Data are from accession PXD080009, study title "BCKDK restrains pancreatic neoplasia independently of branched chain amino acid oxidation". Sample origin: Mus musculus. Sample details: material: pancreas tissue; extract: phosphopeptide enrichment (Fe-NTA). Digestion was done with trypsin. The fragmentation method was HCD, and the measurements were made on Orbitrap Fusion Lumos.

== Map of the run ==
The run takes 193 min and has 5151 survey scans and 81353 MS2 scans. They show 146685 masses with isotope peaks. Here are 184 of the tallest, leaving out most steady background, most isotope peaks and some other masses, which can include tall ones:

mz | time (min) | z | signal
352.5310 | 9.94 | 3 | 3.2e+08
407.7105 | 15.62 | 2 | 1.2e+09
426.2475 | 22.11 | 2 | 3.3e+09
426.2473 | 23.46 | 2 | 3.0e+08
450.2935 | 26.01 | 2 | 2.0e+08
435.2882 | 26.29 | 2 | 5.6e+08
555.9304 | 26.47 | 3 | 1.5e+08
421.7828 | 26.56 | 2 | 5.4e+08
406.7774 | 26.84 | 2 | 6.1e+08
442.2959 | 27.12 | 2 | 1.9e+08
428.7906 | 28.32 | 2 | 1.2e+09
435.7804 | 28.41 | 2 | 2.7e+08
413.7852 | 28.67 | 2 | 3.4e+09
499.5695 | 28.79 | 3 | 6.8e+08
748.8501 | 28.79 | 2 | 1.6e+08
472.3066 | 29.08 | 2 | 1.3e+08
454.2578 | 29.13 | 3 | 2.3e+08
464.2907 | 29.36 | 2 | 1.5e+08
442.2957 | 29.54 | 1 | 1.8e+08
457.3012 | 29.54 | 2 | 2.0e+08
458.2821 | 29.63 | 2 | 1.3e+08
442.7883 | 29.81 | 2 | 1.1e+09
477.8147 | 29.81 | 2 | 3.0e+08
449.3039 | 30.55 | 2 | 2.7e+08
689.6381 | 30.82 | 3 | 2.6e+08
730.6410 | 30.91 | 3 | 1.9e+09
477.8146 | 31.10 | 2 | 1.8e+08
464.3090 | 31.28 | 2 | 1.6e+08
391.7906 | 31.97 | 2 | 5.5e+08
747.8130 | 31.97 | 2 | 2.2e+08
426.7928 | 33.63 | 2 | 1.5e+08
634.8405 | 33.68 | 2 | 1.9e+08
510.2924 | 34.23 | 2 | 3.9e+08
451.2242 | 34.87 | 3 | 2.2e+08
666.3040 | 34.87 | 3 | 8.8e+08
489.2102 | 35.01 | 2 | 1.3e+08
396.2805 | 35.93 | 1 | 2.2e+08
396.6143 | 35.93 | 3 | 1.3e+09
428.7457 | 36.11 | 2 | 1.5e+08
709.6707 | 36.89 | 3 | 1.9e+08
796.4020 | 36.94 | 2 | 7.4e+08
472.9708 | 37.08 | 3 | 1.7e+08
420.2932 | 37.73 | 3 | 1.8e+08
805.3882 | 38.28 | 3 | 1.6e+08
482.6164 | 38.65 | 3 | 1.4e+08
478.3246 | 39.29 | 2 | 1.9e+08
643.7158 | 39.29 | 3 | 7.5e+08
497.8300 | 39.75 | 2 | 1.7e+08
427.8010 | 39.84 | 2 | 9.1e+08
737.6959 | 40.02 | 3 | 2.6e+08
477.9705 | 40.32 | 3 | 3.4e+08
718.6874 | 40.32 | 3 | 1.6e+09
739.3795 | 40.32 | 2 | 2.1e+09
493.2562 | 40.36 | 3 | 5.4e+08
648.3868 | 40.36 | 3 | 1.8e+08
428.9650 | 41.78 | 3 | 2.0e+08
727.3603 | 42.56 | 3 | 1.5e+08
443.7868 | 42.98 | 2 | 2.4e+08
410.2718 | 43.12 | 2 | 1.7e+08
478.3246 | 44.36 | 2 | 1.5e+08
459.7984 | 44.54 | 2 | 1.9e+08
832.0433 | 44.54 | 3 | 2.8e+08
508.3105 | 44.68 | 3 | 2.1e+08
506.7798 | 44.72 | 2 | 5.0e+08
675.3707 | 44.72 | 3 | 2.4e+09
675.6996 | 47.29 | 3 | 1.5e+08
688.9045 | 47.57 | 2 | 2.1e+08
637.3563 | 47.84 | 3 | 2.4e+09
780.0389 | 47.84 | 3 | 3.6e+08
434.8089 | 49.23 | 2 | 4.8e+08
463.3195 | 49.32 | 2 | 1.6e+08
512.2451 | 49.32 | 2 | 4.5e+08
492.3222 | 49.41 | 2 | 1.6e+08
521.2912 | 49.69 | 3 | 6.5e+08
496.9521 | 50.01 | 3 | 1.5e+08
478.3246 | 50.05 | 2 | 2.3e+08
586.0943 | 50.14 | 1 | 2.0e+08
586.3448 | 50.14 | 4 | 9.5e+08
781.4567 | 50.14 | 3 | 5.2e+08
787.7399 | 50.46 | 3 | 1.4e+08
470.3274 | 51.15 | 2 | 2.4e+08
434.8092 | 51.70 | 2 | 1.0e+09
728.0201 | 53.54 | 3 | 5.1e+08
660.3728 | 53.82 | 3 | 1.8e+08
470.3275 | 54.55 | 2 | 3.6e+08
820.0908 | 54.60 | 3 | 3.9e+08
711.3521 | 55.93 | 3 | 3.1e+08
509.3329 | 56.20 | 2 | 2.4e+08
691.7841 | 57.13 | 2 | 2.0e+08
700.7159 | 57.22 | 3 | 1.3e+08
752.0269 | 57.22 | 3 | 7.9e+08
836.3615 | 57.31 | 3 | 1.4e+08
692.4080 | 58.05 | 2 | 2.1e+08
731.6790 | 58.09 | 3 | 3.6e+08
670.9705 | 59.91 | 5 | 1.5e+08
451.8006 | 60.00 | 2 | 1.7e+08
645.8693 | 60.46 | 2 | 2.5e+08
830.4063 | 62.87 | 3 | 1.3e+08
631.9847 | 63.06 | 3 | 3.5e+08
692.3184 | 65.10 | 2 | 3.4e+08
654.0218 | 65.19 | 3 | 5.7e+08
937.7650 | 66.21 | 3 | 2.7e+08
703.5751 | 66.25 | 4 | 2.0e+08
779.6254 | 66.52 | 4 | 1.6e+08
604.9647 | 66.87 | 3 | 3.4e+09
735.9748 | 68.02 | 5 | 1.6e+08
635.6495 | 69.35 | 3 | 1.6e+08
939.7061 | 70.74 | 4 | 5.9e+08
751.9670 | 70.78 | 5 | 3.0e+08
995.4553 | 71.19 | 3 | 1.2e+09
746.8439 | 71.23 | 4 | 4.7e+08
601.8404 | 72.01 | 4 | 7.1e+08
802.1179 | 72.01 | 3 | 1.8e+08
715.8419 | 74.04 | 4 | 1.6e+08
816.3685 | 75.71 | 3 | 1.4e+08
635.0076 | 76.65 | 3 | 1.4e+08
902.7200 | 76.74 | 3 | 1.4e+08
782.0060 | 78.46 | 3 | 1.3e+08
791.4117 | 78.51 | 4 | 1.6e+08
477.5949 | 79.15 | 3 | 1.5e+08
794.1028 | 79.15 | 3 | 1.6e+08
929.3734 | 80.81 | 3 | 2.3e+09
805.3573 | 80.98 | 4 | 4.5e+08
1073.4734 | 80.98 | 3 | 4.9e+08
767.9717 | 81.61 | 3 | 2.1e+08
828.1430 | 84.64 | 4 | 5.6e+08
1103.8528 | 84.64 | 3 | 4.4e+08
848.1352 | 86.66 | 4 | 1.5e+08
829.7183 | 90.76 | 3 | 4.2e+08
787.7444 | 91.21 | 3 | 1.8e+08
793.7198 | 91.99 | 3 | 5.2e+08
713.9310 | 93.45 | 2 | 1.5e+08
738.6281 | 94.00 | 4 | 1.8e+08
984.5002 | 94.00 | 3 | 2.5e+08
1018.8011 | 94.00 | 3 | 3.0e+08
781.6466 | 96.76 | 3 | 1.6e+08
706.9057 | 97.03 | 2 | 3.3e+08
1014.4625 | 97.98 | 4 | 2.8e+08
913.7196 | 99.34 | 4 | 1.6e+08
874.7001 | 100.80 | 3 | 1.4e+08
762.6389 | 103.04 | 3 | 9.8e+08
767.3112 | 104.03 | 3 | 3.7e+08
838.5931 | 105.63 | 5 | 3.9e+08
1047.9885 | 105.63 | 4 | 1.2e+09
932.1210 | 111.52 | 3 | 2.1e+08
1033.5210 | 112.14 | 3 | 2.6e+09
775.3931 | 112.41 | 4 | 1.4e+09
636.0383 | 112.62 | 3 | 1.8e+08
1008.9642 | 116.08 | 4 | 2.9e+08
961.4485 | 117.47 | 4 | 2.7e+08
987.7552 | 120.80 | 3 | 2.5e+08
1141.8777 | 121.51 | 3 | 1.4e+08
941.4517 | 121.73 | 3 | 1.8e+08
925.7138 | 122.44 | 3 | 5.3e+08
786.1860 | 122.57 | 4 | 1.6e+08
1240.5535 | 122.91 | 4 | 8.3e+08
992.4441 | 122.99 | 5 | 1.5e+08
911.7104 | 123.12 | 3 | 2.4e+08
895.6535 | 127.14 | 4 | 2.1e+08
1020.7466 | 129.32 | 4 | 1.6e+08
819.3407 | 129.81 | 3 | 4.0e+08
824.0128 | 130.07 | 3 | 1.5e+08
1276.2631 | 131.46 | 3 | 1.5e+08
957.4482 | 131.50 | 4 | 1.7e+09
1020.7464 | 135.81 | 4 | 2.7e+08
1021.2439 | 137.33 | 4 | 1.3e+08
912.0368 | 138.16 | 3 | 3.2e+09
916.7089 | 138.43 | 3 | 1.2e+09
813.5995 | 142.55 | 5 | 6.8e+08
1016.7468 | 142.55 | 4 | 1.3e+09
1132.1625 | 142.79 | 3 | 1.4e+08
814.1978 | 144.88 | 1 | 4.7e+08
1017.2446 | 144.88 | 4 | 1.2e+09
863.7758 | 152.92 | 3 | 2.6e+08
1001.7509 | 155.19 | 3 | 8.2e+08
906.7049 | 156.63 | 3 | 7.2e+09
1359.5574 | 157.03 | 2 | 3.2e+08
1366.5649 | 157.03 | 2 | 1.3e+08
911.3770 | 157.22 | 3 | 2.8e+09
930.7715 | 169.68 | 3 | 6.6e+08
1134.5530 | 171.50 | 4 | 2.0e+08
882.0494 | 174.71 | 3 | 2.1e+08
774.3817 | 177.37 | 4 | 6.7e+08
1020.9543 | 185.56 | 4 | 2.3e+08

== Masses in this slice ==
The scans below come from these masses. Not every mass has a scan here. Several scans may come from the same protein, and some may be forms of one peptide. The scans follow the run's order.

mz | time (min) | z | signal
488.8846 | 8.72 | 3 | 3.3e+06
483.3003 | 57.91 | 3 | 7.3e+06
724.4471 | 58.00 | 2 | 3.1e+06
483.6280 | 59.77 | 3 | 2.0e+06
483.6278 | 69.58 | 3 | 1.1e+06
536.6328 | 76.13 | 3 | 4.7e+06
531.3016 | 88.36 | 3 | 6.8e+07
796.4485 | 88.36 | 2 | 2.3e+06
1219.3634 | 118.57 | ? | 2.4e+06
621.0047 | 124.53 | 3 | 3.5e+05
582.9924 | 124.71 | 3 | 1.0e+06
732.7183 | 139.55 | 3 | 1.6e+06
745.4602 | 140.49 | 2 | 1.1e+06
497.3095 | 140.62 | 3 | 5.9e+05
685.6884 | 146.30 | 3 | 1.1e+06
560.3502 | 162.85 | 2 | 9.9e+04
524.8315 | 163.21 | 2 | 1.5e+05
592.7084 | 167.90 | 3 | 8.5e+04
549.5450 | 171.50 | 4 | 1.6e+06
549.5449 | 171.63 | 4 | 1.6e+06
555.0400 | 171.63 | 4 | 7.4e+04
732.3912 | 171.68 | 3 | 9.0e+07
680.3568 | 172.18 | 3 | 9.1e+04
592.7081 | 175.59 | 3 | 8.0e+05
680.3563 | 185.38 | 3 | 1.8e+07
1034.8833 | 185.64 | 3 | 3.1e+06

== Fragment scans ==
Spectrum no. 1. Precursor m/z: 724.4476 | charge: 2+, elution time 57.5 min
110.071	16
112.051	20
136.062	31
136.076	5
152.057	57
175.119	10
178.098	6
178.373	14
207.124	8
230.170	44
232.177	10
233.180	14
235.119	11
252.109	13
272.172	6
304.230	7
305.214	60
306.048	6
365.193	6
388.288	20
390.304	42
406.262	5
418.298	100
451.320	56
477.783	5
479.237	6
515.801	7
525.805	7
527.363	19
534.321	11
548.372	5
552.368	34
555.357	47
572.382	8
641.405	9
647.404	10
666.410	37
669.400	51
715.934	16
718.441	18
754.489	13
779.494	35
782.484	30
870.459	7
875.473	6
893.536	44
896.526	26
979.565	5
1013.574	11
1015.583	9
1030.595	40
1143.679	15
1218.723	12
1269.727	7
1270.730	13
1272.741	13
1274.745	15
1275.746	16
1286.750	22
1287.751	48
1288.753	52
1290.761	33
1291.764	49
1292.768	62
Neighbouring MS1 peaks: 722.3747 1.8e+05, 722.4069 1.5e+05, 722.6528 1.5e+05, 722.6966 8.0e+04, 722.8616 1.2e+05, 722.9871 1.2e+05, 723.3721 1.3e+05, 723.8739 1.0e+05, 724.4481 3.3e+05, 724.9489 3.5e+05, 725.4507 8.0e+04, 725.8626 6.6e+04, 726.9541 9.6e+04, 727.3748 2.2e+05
First choice: (tmtpro)-LHNLNTK(tmtpro)
Probability correct: 99%
From: Pancreatic alpha-amylase 2a5 (Amy2a5, P00688) (or a close relative)
Peak identities:
immonium H	110.071
internal-HN	252.109
cleaved tag	305.214
internal-HNL	365.193
a(1)	390.304
b(1)	418.298
y(1)	451.320
internal-HNLN	479.237
y(6) 2+	515.801
a(2)	527.363
y(2)	552.368
b(2)	555.357
a(3)	641.405
y(3)	666.410
b(3)	669.400
precursor-NH3 2+	715.934
a(4)	754.489
y(4)	779.494
b(4)	782.484
y(5)	893.536
b(5)	896.526
b(6)-H2O	979.565
y(6)-NH3	1013.574
y(6)	1030.595

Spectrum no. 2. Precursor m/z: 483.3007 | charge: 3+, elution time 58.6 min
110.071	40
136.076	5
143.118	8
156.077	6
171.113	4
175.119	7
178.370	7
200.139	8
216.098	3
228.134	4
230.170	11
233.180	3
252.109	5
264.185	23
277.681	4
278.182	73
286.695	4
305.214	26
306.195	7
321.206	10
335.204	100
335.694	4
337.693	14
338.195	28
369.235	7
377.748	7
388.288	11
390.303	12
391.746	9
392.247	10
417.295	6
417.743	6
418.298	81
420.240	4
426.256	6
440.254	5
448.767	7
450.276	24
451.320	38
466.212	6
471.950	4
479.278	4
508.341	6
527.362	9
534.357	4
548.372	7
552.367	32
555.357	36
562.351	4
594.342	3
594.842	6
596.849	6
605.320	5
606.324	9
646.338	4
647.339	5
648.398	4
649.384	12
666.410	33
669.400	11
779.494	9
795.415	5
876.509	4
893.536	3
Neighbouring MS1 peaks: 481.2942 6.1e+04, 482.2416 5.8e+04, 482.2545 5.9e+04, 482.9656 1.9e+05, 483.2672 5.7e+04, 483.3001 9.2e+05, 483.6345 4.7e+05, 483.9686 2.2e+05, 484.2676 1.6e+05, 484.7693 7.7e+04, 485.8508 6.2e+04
Same neutral mass as scan 1, in a different charge state. Shared peaks include scan 1's b(1), b(2), b(3), y(1), y(2), y(3), y(4) and y(5).
First choice: (tmtpro)-LHNLNTK(tmtpro)
Probability correct: 99%
From: Pancreatic alpha-amylase 2a5 (Amy2a5, P00688) (or a close relative)
Peak identities:
immonium H	110.071
internal-NL-CO	200.139
internal-NT	216.098
internal-NL	228.134
internal-HN	252.109
b(2) 2+	278.182
cleaved tag	305.214
b(3) 2+	335.204
a(1)	390.303
b(4) 2+	391.746
b(1)	418.298
b(5)-NH3 2+	440.254
b(5) 2+	448.767
y(1)	451.320
a(2)	527.362
y(2)-H2O	534.357
y(2)	552.367
b(2)	555.357
y(3)-H2O	648.398
y(3)-NH3	649.384
y(3)	666.410
b(3)	669.400
y(4)	779.494
y(5)-NH3	876.509
y(5)	893.536

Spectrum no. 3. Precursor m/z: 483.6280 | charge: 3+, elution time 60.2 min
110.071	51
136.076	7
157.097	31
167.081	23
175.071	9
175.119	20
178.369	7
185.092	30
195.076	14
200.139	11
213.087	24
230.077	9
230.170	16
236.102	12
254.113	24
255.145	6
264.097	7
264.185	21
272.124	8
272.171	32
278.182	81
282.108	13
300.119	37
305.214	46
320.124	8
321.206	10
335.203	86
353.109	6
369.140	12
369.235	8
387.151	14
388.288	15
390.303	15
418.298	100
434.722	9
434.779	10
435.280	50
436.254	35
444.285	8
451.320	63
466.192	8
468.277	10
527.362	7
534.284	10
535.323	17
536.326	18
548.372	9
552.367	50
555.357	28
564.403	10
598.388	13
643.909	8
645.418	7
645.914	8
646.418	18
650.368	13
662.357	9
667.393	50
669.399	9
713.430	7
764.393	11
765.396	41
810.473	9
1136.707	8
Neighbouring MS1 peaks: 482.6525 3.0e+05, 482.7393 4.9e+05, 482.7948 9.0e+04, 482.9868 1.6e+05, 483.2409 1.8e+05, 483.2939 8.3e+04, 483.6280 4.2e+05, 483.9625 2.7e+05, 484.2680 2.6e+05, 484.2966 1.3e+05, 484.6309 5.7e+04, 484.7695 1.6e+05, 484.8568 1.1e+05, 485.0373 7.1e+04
Against scan 1, the neutral mass is about 0.98 Da heavier. Recurring here: that scan's b(1), b(2), b(3), y(1) and y(2). Shifted by that mass: that scan's y(3) to 667.393.
First choice: (tmtpro)-LHNLN(deam)TK(tmtpro)
Probability correct: 99%
From: Pancreatic alpha-amylase 2a5 (Amy2a5, P00688) (or a close relative)
Peak identities:
immonium H	110.071
b(2) 2+	278.182
cleaved tag	305.214
b(3) 2+	335.203
a(1)	390.303
b(1)	418.298
y(1)	451.320
a(2)	527.362
y(2)	552.367
b(2)	555.357
y(3)-NH3	650.368
y(3)	667.393
b(3)	669.399

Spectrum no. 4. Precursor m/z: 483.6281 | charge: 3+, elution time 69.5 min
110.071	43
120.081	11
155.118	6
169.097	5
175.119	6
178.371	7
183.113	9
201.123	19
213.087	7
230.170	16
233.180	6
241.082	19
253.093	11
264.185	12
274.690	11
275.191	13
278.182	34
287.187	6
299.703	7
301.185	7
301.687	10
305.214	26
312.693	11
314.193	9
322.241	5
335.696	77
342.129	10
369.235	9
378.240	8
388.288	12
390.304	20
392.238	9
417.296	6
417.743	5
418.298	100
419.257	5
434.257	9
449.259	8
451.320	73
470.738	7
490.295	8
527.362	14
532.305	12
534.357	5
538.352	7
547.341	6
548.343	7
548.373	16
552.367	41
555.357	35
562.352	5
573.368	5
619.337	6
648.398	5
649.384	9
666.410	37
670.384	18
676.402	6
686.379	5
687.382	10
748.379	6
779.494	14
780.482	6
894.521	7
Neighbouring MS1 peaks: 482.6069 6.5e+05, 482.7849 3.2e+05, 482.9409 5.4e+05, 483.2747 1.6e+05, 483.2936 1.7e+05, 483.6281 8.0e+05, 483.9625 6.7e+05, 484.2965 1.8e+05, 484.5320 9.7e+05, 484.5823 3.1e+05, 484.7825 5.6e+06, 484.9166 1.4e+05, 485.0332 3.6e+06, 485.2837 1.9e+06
The same precursor as scan 3, but 9 min later. A modification may sit on another residue here, which would move the fragments between the two sites. Shared peaks include scan 3's b(1), b(2), b(2) 2+, y(1) and y(2).
First choice: (tmtpro)-LHN(deam)LNTK(tmtpro)
Probability correct: 99%
From: Pancreatic alpha-amylase 2a5 (Amy2a5, P00688) (or a close relative)
Peak identities:
immonium H	110.071
internal-HN(deam)	253.093
b(2) 2+	278.182
cleaved tag	305.214
b(3) 2+	335.696
a(1)	390.304
b(4) 2+	392.238
b(1)	418.298
b(5) 2+	449.259
y(1)	451.320
a(2)	527.362
y(2)-H2O	534.357
y(2)	552.367
b(2)	555.357
y(3)-H2O	648.398
y(3)-NH3	649.384
y(3)	666.410
b(3)	670.384
y(4)	779.494
y(5)	894.521

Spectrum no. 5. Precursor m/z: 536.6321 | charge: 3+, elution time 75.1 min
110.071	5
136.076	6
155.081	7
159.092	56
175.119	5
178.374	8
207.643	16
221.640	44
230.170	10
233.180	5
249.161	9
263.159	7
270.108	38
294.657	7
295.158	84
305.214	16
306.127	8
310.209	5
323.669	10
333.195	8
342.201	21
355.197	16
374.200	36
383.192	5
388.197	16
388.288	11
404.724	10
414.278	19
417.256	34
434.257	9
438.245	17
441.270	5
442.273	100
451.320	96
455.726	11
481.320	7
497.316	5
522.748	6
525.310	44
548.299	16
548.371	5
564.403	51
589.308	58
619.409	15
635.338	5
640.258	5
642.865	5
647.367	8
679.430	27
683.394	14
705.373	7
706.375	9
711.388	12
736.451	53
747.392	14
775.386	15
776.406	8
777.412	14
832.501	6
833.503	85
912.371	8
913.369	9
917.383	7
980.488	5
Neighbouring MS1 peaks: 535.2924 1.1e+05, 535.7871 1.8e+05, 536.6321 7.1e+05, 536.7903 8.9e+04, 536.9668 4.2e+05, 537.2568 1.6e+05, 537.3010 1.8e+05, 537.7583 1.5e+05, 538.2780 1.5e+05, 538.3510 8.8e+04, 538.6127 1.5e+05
First choice: (tmtpro)-HM(ox)WPGDIK(tmtpro)
Probability correct: 99%
From: Pancreatic alpha-amylase 2a5 (Amy2a5, P00688) (or a close relative)
Peak identities:
immonium H	110.071
internal-PG	155.081
immonium W	159.092
b(1) 2+	221.640
internal-PGD	270.108
b(2) 2+	295.158
cleaved tag	305.214
internal-PGDI	383.192
b(3) 2+	388.197
a(1)	414.278
y(5) 2+	417.256
b(1)	442.273
y(1)	451.320
b(6) 2+	522.748
b(2)-CH4SO	525.310
y(2)	564.403
b(2)	589.308
y(3)	679.430
b(3)-CH4SO	711.388
y(4)	736.451
a(3)	747.392
b(3)	775.386
y(5)	833.503
b(6)-CH4SO	980.488

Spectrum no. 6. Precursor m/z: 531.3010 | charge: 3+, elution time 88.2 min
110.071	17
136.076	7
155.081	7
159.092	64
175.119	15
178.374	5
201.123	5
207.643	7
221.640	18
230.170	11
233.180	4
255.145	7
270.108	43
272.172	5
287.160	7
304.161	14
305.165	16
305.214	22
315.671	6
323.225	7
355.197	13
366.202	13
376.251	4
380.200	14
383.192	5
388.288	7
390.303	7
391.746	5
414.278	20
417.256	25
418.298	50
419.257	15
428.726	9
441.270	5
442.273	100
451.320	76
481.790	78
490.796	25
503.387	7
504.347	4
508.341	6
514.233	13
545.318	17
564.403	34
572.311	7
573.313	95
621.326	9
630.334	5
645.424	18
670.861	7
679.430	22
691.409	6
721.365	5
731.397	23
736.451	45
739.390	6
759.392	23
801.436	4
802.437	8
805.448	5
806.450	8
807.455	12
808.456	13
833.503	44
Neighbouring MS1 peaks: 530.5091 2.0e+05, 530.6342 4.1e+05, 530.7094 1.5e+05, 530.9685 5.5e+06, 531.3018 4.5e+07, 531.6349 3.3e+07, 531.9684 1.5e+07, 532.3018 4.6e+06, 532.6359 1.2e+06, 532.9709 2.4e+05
Relative to scan 5, this peptide measures about 15.99 Da lighter. The peaks in common include that scan's b(1), b(1) 2+, y(1), y(2), y(3), y(4), y(5) and y(5) 2+. Shifted by that mass, divided by the ion's charge: scan 5's b(2) to 573.313, b(2) 2+ to 287.160, b(3) to 759.392, b(3) 2+ to 380.200.
First choice: (tmtpro)-HMWPGDIK(tmtpro)
Probability correct: 99%
From: Pancreatic alpha-amylase 2a5 (Amy2a5, P00688) (or a close relative)
Peak identities:
immonium H	110.071
internal-PG	155.081
immonium W	159.092
b(1) 2+	221.640
internal-PGD	270.108
b(2) 2+	287.160
cleaved tag	305.214
b(3) 2+	380.200
internal-PGDI	383.192
a(1)	414.278
y(5) 2+	417.256
b(4) 2+	428.726
b(1)	442.273
y(1)	451.320
a(2)	545.318
y(2)	564.403
b(2)	573.313
y(3)	679.430
a(3)	731.397
y(4)	736.451
b(3)	759.392
y(5)	833.503

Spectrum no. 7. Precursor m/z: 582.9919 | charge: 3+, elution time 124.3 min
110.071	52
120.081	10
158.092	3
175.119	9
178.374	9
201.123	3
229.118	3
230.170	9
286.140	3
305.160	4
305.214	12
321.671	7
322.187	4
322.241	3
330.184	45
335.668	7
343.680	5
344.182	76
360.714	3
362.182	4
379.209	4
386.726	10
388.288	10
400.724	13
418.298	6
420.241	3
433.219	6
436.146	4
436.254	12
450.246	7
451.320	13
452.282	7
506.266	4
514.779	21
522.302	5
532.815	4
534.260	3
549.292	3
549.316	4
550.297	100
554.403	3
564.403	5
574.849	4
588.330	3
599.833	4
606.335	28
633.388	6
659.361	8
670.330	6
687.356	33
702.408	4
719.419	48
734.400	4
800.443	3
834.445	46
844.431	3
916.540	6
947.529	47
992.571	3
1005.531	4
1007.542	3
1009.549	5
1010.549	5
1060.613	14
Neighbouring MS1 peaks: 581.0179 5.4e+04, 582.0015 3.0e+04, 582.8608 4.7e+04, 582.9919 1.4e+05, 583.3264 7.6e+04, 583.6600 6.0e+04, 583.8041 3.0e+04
First choice: (tmtpro)-MNHLIDIGVAGFR
Probability correct: 99%
From: Pancreatic alpha-amylase 2a5 (Amy2a5, P00688) (or a close relative)
Peak identities:
immonium H	110.071
immonium F	120.081
y(1)-NH3	158.092
y(1)	175.119
internal-ID-CO	201.123
internal-ID	229.118
internal-DIG	286.140
y(2)-NH3	305.160
cleaved tag	305.214
y(2)	322.187
b(3)-NH3 2+	335.668
b(3) 2+	344.182
y(3)-NH3	362.182
y(3)	379.209
b(4) 2+	400.724
y(4)-NH3	433.219
b(1)	436.254
y(4)	450.246
b(6)-NH3 2+	506.266
b(6) 2+	514.779
a(2)	522.302
y(5)	549.316
b(2)	550.297
b(8) 2+	599.833
y(6)	606.335
a(3)	659.361
b(3)-NH3	670.330
b(3)	687.356
y(7)	719.419
b(4)	800.443
y(8)	834.445
y(9)	947.529
b(6)-H2O	1010.549
y(10)	1060.613

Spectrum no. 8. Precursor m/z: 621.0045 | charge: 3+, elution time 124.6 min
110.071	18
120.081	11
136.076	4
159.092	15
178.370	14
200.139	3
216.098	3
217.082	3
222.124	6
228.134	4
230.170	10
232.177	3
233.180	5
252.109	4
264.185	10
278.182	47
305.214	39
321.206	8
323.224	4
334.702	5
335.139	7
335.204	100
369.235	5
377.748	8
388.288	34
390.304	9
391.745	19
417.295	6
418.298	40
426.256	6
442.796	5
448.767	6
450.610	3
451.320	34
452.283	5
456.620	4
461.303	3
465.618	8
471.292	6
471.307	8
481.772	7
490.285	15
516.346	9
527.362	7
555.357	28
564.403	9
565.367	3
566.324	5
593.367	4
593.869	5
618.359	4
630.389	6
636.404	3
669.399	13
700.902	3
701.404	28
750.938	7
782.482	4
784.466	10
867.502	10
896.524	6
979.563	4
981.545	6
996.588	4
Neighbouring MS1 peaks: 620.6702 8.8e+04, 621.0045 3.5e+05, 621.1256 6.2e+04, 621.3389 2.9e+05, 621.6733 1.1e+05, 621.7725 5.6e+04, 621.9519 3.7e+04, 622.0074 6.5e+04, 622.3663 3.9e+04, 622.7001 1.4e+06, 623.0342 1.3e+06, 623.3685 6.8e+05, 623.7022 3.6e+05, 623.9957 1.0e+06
Compared with scan 1, this peptide measures about 413.11 Da heavier. Recurring here: scan 1's b(1), b(2), b(3), b(4) and b(5).
First choice: (tmtpro)-LHNLNT(ph)K(tmtpro)WF
Probability correct: 99%
From: Pancreatic alpha-amylase 2a5 (Amy2a5, P00688) (or a close relative)
Peak identities:
immonium H	110.071
immonium F	120.081
immonium W	159.092
internal-NL-CO	200.139
internal-NL	228.134
internal-HN	252.109
b(2) 2+	278.182
cleaved tag	305.214
b(3) 2+	335.204
a(1)	390.304
b(4) 2+	391.745
b(1)	418.298
b(5) 2+	448.767
b(6)-H3PO4 2+	490.285
a(2)	527.362
b(2)	555.357
b(3)	669.399
b(4)	782.482
y(3)	784.466
y(4)-H3PO4	867.502
b(5)	896.524
b(6)-H3PO4	979.563
y(5)-H3PO4	981.545

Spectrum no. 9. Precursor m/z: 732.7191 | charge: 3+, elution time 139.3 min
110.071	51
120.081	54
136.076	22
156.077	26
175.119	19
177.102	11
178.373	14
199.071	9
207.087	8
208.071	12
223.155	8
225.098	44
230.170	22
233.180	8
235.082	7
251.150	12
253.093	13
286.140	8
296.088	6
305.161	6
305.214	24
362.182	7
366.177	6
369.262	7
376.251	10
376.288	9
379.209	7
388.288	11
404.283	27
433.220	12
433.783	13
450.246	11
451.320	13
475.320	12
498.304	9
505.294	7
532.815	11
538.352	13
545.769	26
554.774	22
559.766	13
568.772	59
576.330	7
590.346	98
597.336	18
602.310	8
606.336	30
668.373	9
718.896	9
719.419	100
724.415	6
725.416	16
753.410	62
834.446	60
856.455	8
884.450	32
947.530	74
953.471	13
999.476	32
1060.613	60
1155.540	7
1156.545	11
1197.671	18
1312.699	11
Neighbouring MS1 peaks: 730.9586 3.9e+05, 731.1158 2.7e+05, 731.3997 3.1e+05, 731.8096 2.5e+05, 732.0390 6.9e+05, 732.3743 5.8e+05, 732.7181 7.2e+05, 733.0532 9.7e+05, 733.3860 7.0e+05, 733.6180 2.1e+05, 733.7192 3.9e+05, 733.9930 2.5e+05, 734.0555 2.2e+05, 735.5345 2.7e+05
Relative to scan 7, the neutral mass is about 449.18 Da heavier. Shared peaks include scan 7's y(1), y(3), y(4), y(6), y(7), y(8), y(9) and y(10). Shifted by that mass, divided by the ion's charge: that scan's b(2) to 999.476 (b(6) here), b(3) 2+ to 568.772 (b(7) 2+ here).
First choice: (tmtpro)-VADYMN(deam)HLIDIGVAGFR
Probability correct: 99%
From: Pancreatic alpha-amylase 2a5 (Amy2a5, P00688) (or a close relative)
Peak identities:
immonium H	110.071
immonium F	120.081
immonium Y	136.076
y(1)	175.119
internal-HL-CO	223.155
internal-N(deam)H-CO	225.098
internal-HL	251.150
internal-N(deam)H	253.093
internal-DIG	286.140
y(2)-NH3	305.161
cleaved tag	305.214
y(3)-NH3	362.182
internal-N(deam)HL	366.177
a(1)	376.288
y(3)	379.209
b(1)	404.283
y(4)-NH3	433.220
y(4)	450.246
b(2)	475.320
b(7)-H2O 2+	559.766
b(7) 2+	568.772
b(3)	590.346
y(6)	606.336
y(7)	719.419
a(4)	725.416
b(4)	753.410
y(8)	834.446
a(5)	856.455
b(5)	884.450
y(9)	947.530
b(6)	999.476
y(10)	1060.613
y(11)	1197.671
y(12)	1312.699

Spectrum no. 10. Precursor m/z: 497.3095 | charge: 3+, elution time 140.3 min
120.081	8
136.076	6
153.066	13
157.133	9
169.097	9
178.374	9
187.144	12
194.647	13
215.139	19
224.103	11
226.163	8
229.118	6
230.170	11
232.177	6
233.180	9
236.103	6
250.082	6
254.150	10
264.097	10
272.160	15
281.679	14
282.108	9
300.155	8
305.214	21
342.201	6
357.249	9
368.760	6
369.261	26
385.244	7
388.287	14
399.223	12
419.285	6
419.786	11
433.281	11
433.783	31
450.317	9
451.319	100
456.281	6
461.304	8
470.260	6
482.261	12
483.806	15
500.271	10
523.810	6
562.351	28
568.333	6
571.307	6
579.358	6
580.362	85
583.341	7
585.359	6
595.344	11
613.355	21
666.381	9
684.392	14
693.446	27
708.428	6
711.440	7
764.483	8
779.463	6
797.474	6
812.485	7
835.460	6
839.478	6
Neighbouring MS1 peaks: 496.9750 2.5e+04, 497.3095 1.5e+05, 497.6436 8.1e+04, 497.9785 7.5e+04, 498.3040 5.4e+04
First choice: LTGLLDLALEK(tmtpro)
Probability correct: 99%
From: Pancreatic alpha-amylase 2a5 (Amy2a5, P00688)
Peak identities:
a(2)	187.144
b(2)	215.139
y(1) 2+	226.163
internal-LD	229.118
b(3)-H2O	254.150
b(3)	272.160
y(2)-H2O 2+	281.679
internal-DLA	300.155
cleaved tag	305.214
internal-LLD	342.201
a(4)	357.249
b(4)	385.244
internal-GLLD	399.223
y(1)	451.319
y(2)-H2O	562.351
y(2)	580.362
a(6)	585.359
b(6)-H2O	595.344
b(6)	613.355
y(3)	693.446
b(7)-H2O	708.428
y(4)	764.483
b(8)-H2O	779.463
b(8)	797.474

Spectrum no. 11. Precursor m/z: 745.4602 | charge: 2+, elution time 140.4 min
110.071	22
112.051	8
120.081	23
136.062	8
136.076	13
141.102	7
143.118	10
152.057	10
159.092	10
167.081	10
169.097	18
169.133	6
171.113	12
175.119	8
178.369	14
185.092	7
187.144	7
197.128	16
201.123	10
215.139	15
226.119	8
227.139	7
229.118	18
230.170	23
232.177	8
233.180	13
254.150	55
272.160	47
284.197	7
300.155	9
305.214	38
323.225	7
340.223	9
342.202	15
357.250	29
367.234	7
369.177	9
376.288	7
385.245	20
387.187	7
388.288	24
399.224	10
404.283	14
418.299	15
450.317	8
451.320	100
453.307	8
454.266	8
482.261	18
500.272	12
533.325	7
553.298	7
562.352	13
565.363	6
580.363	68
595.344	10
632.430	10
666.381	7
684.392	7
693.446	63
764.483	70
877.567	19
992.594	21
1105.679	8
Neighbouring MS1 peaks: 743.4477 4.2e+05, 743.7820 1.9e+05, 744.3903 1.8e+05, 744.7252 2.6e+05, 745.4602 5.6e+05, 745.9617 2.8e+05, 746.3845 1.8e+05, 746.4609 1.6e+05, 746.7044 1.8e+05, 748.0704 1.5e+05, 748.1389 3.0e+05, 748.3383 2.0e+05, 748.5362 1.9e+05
Same neutral mass as scan 10, in a different charge state and at about the same time. Shared peaks include that scan's b(2), b(3), b(4), y(1), y(2), y(3) and y(4).
First choice: LTGLLDLALEK(tmtpro)
Probability correct: 99%
From: Pancreatic alpha-amylase 2a5 (Amy2a5, P00688)
Peak identities:
internal-GL-CO	143.118
internal-GL	171.113
a(2)	187.144
b(2)-H2O	197.128
internal-LD-CO	201.123
b(2)	215.139
internal-LD	229.118
b(3)-H2O	254.150
b(3)	272.160
internal-GLL	284.197
internal-DLA	300.155
cleaved tag	305.214
internal-LLD	342.202
a(4)	357.250
b(4)-H2O	367.234
b(4)	385.245
internal-GLLD	399.224
y(1)	451.320
y(2)-H2O	562.352
y(2)	580.363
b(6)-H2O	595.344
y(3)	693.446
y(4)	764.483
y(5)	877.567
y(6)	992.594
y(7)	1105.679

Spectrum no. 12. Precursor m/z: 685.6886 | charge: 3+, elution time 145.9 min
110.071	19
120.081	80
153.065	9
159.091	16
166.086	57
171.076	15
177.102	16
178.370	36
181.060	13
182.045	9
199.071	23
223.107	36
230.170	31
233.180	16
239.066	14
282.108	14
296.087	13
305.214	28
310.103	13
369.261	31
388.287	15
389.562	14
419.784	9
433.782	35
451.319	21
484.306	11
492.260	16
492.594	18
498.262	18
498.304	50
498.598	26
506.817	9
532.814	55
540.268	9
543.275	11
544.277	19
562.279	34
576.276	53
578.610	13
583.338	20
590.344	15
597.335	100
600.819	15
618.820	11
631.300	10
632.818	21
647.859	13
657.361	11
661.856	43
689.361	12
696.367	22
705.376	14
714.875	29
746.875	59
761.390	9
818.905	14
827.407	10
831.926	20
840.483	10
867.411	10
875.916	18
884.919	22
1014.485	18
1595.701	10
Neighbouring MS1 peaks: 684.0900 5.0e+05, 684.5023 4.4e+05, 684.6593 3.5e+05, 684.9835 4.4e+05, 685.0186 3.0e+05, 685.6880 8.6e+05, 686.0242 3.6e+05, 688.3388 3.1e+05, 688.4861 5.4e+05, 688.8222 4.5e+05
First choice: (tmtpro)-VADYM(ox)NHLIDIGVAGF
Probability correct: 99%
From: Pancreatic alpha-amylase 2a5 (Amy2a5, P00688) (or a close relative)
Peak identities:
immonium H	110.071
immonium F	120.081
y(1)	166.086
y(2)	223.107
cleaved tag	305.214
b(7) 2+	576.276
b(3)	590.344
b(8) 2+	632.818
b(9) 2+	689.361
b(10) 2+	746.875
b(12) 2+	831.926
b(6)	1014.485

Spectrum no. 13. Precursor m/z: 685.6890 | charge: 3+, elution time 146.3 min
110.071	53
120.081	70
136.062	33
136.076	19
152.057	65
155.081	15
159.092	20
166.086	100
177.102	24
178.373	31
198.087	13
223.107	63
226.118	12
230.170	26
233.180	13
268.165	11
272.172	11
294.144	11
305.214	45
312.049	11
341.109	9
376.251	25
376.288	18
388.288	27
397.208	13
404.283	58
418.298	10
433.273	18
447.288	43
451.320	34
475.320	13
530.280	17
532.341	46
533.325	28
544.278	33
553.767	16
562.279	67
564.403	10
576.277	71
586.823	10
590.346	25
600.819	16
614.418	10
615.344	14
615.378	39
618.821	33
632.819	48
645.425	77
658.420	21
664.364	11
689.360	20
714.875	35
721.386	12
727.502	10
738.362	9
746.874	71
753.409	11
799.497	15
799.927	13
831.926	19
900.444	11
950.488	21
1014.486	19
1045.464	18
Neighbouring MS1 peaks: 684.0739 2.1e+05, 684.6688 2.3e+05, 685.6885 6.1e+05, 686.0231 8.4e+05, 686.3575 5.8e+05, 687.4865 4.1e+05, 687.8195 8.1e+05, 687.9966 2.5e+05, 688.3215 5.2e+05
Same precursor as scan 12 and at about the same time. Recurring here: scan 12's b(6), b(7) 2+, b(8) 2+, b(9) 2+, b(10) 2+, b(12) 2+, y(1) and y(2).
First choice: (tmtpro)-VADYM(ox)NHLIDIGVAGF
Probability correct: 99%
From: Pancreatic alpha-amylase 2a5 (Amy2a5, P00688) (or a close relative)
Peak identities:
immonium H	110.071
immonium F	120.081
immonium Y	136.076
y(1)	166.086
y(2)	223.107
y(3)	294.144
cleaved tag	305.214
a(1)	376.288
b(1)	404.283
b(2)	475.320
b(7) 2+	576.277
b(3)	590.346
b(8) 2+	632.819
b(9) 2+	689.360
b(10)-NH3 2+	738.362
b(10) 2+	746.874
b(4)	753.409
b(12) 2+	831.926
b(5)	900.444
b(6)-CH4SO	950.488
b(6)	1014.486

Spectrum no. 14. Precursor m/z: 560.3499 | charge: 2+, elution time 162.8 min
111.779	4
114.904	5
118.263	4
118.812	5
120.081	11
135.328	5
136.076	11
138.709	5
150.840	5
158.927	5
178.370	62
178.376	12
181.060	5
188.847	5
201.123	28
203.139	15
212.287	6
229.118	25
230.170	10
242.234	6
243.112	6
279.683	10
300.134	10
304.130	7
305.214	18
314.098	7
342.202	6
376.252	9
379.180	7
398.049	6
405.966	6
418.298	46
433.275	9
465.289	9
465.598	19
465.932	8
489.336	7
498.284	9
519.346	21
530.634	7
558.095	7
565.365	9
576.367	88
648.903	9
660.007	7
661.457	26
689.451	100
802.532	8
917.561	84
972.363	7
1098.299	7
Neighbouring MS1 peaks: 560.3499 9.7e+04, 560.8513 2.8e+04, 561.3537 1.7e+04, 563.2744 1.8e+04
First choice: (tmtpro)-LTGLLDLA
Probability correct: 98%
From: Pancreatic alpha-amylase 2a5 (Amy2a5, P00688)
Peak identities:
internal-LD-CO	201.123
y(2)	203.139
internal-LD	229.118
cleaved tag	305.214
internal-LLD	342.202
b(1)	418.298
b(2)	519.346
b(3)	576.367
a(4)	661.457
b(4)	689.451
b(5)	802.532
b(6)	917.561

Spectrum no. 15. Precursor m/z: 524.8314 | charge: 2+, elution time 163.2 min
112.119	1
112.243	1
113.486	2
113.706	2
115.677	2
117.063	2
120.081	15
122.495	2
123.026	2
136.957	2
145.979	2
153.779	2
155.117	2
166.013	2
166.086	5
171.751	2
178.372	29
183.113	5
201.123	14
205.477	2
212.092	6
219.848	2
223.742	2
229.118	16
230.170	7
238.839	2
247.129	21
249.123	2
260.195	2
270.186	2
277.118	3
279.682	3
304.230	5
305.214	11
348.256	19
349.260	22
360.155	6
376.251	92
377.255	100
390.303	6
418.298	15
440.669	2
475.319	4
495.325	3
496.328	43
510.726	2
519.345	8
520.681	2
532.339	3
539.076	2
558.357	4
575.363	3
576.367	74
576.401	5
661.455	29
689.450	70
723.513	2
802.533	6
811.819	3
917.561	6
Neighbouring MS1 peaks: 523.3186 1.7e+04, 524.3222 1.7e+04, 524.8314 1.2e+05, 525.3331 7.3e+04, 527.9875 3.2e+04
Relative to scan 14, the neutral mass is about 71.04 Da lighter. The peaks in common include scan 14's b(1), b(2), b(3), b(4), b(5) and b(6).
First choice: (tmtpro)-LTGLLDL
Probability correct: 98%
From: Pancreatic alpha-amylase 2a5 (Amy2a5, P00688) (or a close relative)
Peak identities:
y(2)-H2O	229.118
y(2)	247.129
cleaved tag	305.214
a(1)	390.303
b(1)	418.298
b(2)	519.345
b(3)-H2O	558.357
b(3)	576.367
a(4)	661.455
b(4)	689.450
b(5)	802.533
b(6)	917.561

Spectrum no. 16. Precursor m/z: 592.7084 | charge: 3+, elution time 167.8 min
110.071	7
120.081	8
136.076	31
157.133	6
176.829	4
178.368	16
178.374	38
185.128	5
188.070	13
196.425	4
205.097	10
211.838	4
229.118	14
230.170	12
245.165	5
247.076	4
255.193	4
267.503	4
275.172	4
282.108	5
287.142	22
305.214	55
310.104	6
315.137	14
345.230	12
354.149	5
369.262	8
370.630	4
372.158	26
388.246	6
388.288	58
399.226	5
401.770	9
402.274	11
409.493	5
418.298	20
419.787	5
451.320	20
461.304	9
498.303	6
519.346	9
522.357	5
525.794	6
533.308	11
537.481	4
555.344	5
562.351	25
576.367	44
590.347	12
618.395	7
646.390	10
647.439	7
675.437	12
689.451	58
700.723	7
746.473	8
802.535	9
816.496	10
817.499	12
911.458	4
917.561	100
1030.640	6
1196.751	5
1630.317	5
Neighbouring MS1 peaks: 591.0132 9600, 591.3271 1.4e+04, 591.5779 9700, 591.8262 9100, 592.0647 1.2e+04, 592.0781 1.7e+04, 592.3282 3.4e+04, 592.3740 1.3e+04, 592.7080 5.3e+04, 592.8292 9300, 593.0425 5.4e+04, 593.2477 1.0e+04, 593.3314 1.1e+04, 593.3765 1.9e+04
Relative to scan 14, this peptide measures about 656.42 Da heavier. Recurring here: scan 14's b(1), b(2), b(3), b(4), b(5) and b(6).
First choice: (tmtpro)-LTGLLDLALE(-h2o)K(tmtpro)
Probability correct: 90%
From: Pancreatic alpha-amylase 2a5 (Amy2a5, P00688)
Peak identities:
cleaved tag	305.214
internal-GLLD	399.226
b(1)	418.298
y(1)	451.320
b(2)	519.346
y(2)	562.351
b(3)	576.367
y(3)	675.437
b(4)	689.451
y(4)	746.473
b(5)	802.535
b(6)	917.561
b(7)	1030.640
b(9)-H2O	1196.751

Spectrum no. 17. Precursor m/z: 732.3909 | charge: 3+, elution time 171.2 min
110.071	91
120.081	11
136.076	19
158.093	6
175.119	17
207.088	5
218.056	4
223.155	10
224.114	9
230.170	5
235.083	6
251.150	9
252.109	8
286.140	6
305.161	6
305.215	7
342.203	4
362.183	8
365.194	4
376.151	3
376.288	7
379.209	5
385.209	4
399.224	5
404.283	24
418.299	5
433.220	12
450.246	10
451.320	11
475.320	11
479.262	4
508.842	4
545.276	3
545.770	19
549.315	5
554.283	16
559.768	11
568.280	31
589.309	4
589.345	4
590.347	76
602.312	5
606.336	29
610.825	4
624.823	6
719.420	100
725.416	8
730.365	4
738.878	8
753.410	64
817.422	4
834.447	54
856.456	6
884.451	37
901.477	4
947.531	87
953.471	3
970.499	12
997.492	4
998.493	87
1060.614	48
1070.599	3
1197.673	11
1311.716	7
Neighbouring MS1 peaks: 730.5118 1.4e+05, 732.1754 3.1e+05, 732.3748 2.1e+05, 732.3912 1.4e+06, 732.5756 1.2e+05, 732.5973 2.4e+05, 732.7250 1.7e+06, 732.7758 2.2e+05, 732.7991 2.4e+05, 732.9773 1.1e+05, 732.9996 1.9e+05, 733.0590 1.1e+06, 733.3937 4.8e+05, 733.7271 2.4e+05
Compared with scan 9, the neutral mass is about 0.98 Da lighter. Shared peaks include that scan's y(3), y(4), y(6), y(7), y(8), y(9), y(10) and y(11). Moved by the same mass, divided by the ion's charge: that scan's b(6) to 998.493, b(7) 2+ to 568.280, y(12) to 1311.716.
First choice: (tmtpro)-VADYMNHLIDIGVAGFR
Probability correct: 99%
From: Pancreatic alpha-amylase 2a5 (Amy2a5, P00688) (or a close relative)
Peak identities:
immonium H	110.071
immonium F	120.081
immonium Y	136.076
y(1)-NH3	158.093
y(1)	175.119
internal-HL-CO	223.155
internal-NH-CO	224.114
internal-HL	251.150
internal-NH	252.109
internal-DIG	286.140
y(2)-NH3	305.161
cleaved tag	305.215
internal-LID	342.203
y(3)-NH3	362.183
internal-NHL	365.194
a(1)	376.288
y(3)	379.209
internal-DIGV	385.209
internal-IDIG	399.224
b(1)	404.283
y(4)-NH3	433.220
y(4)	450.246
b(2)	475.320
internal-HLID	479.262
y(5)	549.315
b(7)-NH3 2+	559.768
b(7) 2+	568.280
y(6)-NH3	589.309
b(3)	590.347
y(6)	606.336
b(8) 2+	624.823
y(7)	719.420
a(4)	725.416
b(10)-NH3 2+	730.365
b(10) 2+	738.878
b(4)	753.410
y(8)-NH3	817.422
y(8)	834.447
a(5)	856.456
b(5)	884.451
y(9)	947.531
a(6)	970.499
b(6)	998.493
y(10)	1060.614
y(11)	1197.673
y(12)	1311.716

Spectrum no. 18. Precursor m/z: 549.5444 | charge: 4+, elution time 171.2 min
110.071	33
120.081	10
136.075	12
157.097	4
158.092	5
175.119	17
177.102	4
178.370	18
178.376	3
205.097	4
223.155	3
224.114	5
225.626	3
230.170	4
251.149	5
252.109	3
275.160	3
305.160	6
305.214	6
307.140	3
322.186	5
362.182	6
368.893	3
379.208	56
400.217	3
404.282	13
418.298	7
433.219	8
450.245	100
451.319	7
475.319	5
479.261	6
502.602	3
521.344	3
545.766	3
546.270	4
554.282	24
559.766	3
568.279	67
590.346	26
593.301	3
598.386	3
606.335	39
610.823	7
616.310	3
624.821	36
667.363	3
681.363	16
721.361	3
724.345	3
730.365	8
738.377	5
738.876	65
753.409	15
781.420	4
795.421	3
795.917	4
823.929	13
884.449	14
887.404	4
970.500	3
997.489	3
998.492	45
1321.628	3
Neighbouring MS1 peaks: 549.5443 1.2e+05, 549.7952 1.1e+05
Same neutral mass as scan 17, in a different charge state and at about the same time. Recurring here: that scan's b(6), b(7) 2+, b(8) 2+, b(10) 2+, y(1), y(3), y(4) and y(6).
First choice: (tmtpro)-VADYMNHLIDIGVAGFR
Probability correct: 99%
From: Pancreatic alpha-amylase 2a5 (Amy2a5, P00688) (or a close relative)
Peak identities:
immonium H	110.071
immonium F	120.081
immonium Y	136.075
internal-GV	157.097
y(1)-NH3	158.092
y(1)	175.119
internal-GF-CO	177.102
internal-GF	205.097
internal-HL-CO	223.155
internal-NH-CO	224.114
y(4) 2+	225.626
internal-HL	251.149
internal-NH	252.109
y(5) 2+	275.160
y(2)-NH3	305.160
cleaved tag	305.214
y(2)	322.186
y(3)-NH3	362.182
y(3)	379.208
b(1)	404.282
y(4)-NH3	433.219
y(4)	450.245
b(2)	475.319
internal-HLID	479.261
b(7)-NH3 2+	559.766
b(7) 2+	568.279
b(3)	590.346
y(6)	606.335
b(8)-NH3 2+	616.310
b(8) 2+	624.821
b(9) 2+	681.363
b(10)-NH3 2+	730.365
b(10) 2+	738.876
b(4)	753.409
b(11) 2+	795.421
b(11) 2+ 13C	795.917
b(12) 2+	823.929
b(5)	884.449
a(6)	970.500
b(6)	998.492

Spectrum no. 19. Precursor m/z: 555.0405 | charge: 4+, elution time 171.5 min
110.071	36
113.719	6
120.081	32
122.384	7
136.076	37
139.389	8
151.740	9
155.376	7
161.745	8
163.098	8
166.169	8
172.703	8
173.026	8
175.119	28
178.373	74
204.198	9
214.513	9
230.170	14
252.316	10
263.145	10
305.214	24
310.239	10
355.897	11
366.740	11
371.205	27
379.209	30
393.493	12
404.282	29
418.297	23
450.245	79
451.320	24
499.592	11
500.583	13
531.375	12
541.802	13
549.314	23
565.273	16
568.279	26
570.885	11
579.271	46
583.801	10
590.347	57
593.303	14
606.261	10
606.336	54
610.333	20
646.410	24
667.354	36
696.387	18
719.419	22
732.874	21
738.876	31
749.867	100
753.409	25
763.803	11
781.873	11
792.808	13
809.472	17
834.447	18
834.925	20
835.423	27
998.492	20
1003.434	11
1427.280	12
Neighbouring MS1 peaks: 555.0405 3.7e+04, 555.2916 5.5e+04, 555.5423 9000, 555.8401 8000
Relative to scan 17, this peptide measures about 21.98 Da heavier. The peaks in common include that scan's b(6), b(7) 2+, y(1), y(3), y(4), y(5), y(6) and y(7). Moved by the same mass, divided by the ion's charge: that scan's b(10) 2+ to 749.867.
First choice: (tmtpro)-VADYMNHLIDIGVAGFR plus a sodium ion in place of a proton (+21.982 Da), site not determined
Probability correct: 90%
From: Pancreatic alpha-amylase 2a5 (Amy2a5, P00688) (or a close relative)
Peak identities:
immonium H	110.071
immonium F	120.081
immonium Y	136.076
y(1)	175.119
cleaved tag	305.214
y(3)	379.209
b(1)	404.282
y(4)	450.245
y(10) 2+	541.802
y(5)	549.314
b(7) 2+	568.279
b(3)	590.347
y(6)	606.336
y(11) 2+	610.333
y(12) 2+	667.354
y(7)	719.419
y(13) 2+	732.874
b(10) 2+	749.867
b(4)	753.409
b(12) 2+	834.925
b(12) 2+ 13C	835.423
b(6)	998.492

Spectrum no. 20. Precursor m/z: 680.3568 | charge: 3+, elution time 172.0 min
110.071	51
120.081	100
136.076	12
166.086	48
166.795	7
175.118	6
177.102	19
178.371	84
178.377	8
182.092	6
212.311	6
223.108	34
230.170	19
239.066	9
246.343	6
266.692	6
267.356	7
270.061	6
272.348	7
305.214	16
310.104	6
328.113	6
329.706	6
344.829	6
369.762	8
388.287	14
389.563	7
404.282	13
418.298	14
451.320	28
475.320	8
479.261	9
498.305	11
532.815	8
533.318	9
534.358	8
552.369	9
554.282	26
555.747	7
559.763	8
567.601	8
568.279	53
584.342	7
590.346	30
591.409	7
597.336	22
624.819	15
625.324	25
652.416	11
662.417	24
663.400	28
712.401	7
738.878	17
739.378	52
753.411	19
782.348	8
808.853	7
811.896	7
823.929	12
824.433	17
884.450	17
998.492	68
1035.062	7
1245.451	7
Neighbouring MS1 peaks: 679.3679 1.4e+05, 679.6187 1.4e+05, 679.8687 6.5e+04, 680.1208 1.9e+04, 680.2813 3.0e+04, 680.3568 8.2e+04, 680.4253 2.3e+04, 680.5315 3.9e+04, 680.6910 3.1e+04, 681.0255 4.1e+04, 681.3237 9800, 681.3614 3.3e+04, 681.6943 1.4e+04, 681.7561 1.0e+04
Against scan 12, this peptide measures about 16.00 Da lighter. Recurring here: that scan's b(3), y(1) and y(2). Moved by the same mass, divided by the ion's charge: scan 12's b(6) to 998.492, b(7) 2+ to 568.279, b(8) 2+ to 624.819, b(10) 2+ to 738.878, b(12) 2+ to 823.929.
First choice: (tmtpro)-VADYMNHLIDIGVAGF
Probability correct: 99%
From: Pancreatic alpha-amylase 2a5 (Amy2a5, P00688) (or a close relative)
Peak identities:
immonium H	110.071
immonium F	120.081
immonium Y	136.076
y(1)	166.086
y(2)	223.108
cleaved tag	305.214
b(1)	404.282
b(2)	475.320
internal-HLID	479.261
b(7)-NH3 2+	559.763
b(7) 2+	568.279
b(3)	590.346
b(8) 2+	624.819
b(10) 2+	738.878
b(4)	753.411
b(12) 2+	823.929
b(12) 2+ 13C	824.433
b(5)	884.450
b(6)	998.492

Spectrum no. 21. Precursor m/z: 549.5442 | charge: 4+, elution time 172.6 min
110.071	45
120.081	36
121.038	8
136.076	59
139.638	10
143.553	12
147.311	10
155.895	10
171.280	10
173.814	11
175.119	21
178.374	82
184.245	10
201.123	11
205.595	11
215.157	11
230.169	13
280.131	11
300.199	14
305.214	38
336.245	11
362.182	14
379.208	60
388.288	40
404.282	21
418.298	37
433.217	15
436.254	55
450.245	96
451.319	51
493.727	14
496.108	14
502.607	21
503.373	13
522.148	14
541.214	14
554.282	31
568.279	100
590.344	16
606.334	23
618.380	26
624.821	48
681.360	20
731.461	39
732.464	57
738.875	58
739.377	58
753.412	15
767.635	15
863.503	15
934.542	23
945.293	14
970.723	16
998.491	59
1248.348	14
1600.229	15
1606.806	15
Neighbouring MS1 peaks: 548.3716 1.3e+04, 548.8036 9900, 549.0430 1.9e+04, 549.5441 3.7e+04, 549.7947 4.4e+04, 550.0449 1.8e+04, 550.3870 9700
Same precursor as scan 18. Recurring here: that scan's b(7) 2+, b(8) 2+, b(9) 2+, b(10) 2+, y(1), y(3), y(4) and y(6).
First choice: (tmtpro)-VADYMNHLIDIGVAGFR
Probability correct: 99%
From: Pancreatic alpha-amylase 2a5 (Amy2a5, P00688) (or a close relative)
Peak identities:
immonium H	110.071
immonium F	120.081
immonium Y	136.076
y(1)	175.119
cleaved tag	305.214
y(3)-NH3	362.182
y(3)	379.208
b(1)	404.282
y(4)-NH3	433.217
y(4)	450.245
b(7) 2+	568.279
b(3)	590.344
y(6)	606.334
b(8) 2+	624.821
b(9) 2+	681.360
b(10) 2+	738.875
b(10) 2+ 13C	739.377
b(4)	753.412
b(6)	998.491

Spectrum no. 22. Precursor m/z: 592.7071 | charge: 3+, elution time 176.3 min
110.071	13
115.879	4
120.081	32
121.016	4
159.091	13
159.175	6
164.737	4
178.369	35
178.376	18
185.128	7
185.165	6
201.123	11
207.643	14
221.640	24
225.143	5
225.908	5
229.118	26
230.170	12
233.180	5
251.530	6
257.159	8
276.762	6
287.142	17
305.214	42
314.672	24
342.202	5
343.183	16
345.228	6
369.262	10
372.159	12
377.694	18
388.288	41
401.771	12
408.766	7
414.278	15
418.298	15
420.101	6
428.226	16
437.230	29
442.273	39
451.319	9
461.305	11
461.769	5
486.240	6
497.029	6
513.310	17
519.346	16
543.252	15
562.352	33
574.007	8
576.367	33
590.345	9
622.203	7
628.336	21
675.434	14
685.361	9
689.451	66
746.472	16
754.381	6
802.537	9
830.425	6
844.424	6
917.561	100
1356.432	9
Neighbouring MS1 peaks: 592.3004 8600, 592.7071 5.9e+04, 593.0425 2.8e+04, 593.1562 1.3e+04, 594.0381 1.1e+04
Same precursor as scan 16, but 9 min later. Recurring here: scan 16's b(3), b(4), b(5), b(6), y(1), y(2), y(3) and y(4).
First choice: (tmtpro)-LTGLLDLALE(-h2o)K(tmtpro)
Probability correct: 90%
From: Pancreatic alpha-amylase 2a5 (Amy2a5, P00688)
Peak identities:
cleaved tag	305.214
internal-LLD	342.202
b(1)	418.298
y(1)	451.319
b(2)	519.346
y(2)	562.352
b(3)	576.367
y(3)	675.434
b(4)	689.451
y(4)	746.472
b(5)	802.537
b(6)	917.561

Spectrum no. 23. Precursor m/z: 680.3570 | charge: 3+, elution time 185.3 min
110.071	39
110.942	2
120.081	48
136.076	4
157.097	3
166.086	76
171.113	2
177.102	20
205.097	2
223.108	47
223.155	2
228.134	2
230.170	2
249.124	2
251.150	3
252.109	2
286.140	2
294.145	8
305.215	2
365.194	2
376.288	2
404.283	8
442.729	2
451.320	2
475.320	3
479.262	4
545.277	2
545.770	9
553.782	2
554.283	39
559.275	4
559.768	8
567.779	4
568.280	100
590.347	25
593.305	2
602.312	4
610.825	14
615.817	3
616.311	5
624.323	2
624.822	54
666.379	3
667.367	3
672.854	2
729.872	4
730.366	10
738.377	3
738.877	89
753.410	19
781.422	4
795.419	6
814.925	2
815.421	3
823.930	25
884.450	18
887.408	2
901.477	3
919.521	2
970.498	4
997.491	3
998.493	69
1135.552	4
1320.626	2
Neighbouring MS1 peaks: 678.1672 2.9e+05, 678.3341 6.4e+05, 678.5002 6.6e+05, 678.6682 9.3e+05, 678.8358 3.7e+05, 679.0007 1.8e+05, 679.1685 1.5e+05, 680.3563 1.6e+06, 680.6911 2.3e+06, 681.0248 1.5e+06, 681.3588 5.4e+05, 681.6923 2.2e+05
The same precursor as scan 20, but 13 min later. Recurring here: scan 20's b(5), b(6), b(7) 2+, b(8) 2+, b(10) 2+, b(12) 2+, y(1) and y(2).
First choice: (tmtpro)-VADYMNHLIDIGVAGF
Probability correct: 99%
From: Pancreatic alpha-amylase 2a5 (Amy2a5, P00688) (or a close relative)
Peak identities:
immonium H	110.071
immonium F	120.081
immonium Y	136.076
internal-GV	157.097
y(1)	166.086
internal-IG	171.113
y(2)-H2O	205.097
y(2)	223.108
internal-HL-CO	223.155
internal-GVA	228.134
internal-HL	251.150
internal-NH	252.109
internal-DIG	286.140
y(3)	294.145
cleaved tag	305.215
internal-NHL	365.194
a(1)	376.288
b(1)	404.283
b(2)	475.320
internal-HLID	479.262
b(7)-H2O 2+	559.275
b(7)-NH3 2+	559.768
b(7) 2+	568.280
b(3)	590.347
b(8)-H2O 2+	615.817
b(8)-NH3 2+	616.311
b(8) 2+	624.822
b(9)-NH3 2+	672.854
b(10)-H2O 2+	729.872
b(10)-NH3 2+	730.366
b(10) 2+	738.877
b(4)	753.410
b(11) 2+	795.419
b(12)-H2O 2+	814.925
b(12)-NH3 2+	815.421
b(12) 2+	823.930
b(5)	884.450
a(6)	970.498
b(6)	998.493
b(7)	1135.552

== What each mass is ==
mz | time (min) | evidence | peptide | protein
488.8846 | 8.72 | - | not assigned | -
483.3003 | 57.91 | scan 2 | (tmtpro)-LHNLNTK(tmtpro) | Amy2a5 (or a close relative)
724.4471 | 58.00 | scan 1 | (tmtpro)-LHNLNTK(tmtpro) | Amy2a5 (or a close relative)
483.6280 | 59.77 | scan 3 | (tmtpro)-LHNLN(deam)TK(tmtpro) | Amy2a5 (or a close relative)
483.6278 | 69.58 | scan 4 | (tmtpro)-LHN(deam)LNTK(tmtpro) | Amy2a5 (or a close relative)
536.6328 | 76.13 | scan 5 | (tmtpro)-HM(ox)WPGDIK(tmtpro) | Amy2a5 (or a close relative)
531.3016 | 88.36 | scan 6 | (tmtpro)-HMWPGDIK(tmtpro) | Amy2a5 (or a close relative)
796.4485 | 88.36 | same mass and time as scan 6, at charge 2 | (tmtpro)-HMWPGDIK(tmtpro) | Amy2a5 (or a close relative)
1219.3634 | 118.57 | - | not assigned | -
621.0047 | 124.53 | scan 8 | (tmtpro)-LHNLNT(ph)K(tmtpro)WF | Amy2a5 (or a close relative)
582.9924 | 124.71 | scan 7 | (tmtpro)-MNHLIDIGVAGFR | Amy2a5 (or a close relative)
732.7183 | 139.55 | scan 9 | (tmtpro)-VADYMN(deam)HLIDIGVAGFR | Amy2a5 (or a close relative)
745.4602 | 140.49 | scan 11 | LTGLLDLALEK(tmtpro) | Amy2a5
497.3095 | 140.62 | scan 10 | LTGLLDLALEK(tmtpro) | Amy2a5
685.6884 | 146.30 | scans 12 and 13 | (tmtpro)-VADYM(ox)NHLIDIGVAGF | Amy2a5 (or a close relative)
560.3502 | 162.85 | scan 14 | (tmtpro)-LTGLLDLA | Amy2a5
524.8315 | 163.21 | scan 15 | (tmtpro)-LTGLLDL | Amy2a5 (or a close relative)
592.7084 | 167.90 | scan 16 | (tmtpro)-LTGLLDLALE(-h2o)K(tmtpro) | Amy2a5
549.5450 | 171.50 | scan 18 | (tmtpro)-VADYMNHLIDIGVAGFR | Amy2a5 (or a close relative)
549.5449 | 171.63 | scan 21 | (tmtpro)-VADYMNHLIDIGVAGFR | Amy2a5 (or a close relative)
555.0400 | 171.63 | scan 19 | (tmtpro)-VADYMNHLIDIGVAGFR with a sodium ion in place of a proton (+21.982 Da); the site is not settled | Amy2a5 (or a close relative)
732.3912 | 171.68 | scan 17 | (tmtpro)-VADYMNHLIDIGVAGFR | Amy2a5 (or a close relative)
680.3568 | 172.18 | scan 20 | (tmtpro)-VADYMNHLIDIGVAGF | Amy2a5 (or a close relative)
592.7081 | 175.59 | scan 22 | (tmtpro)-LTGLLDLALE(-h2o)K(tmtpro) | Amy2a5
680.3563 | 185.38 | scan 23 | (tmtpro)-VADYMNHLIDIGVAGF | Amy2a5 (or a close relative)
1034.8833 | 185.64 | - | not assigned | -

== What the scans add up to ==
- Scans 1, 2, 3, 4, 5, 6, 7, 8, 9, 10, 11, 12, 13, 14, 15, 16, 17, 18, 19, 20, 21, 22 and 23: 9 peptides of Pancreatic alpha-amylase 2a5 (Amy2a5, P00688). These scans cover residues 174-184, 191-207, 213-220 and 226-234 of its 508 residues. 7 of the peptides could also come from a close relative.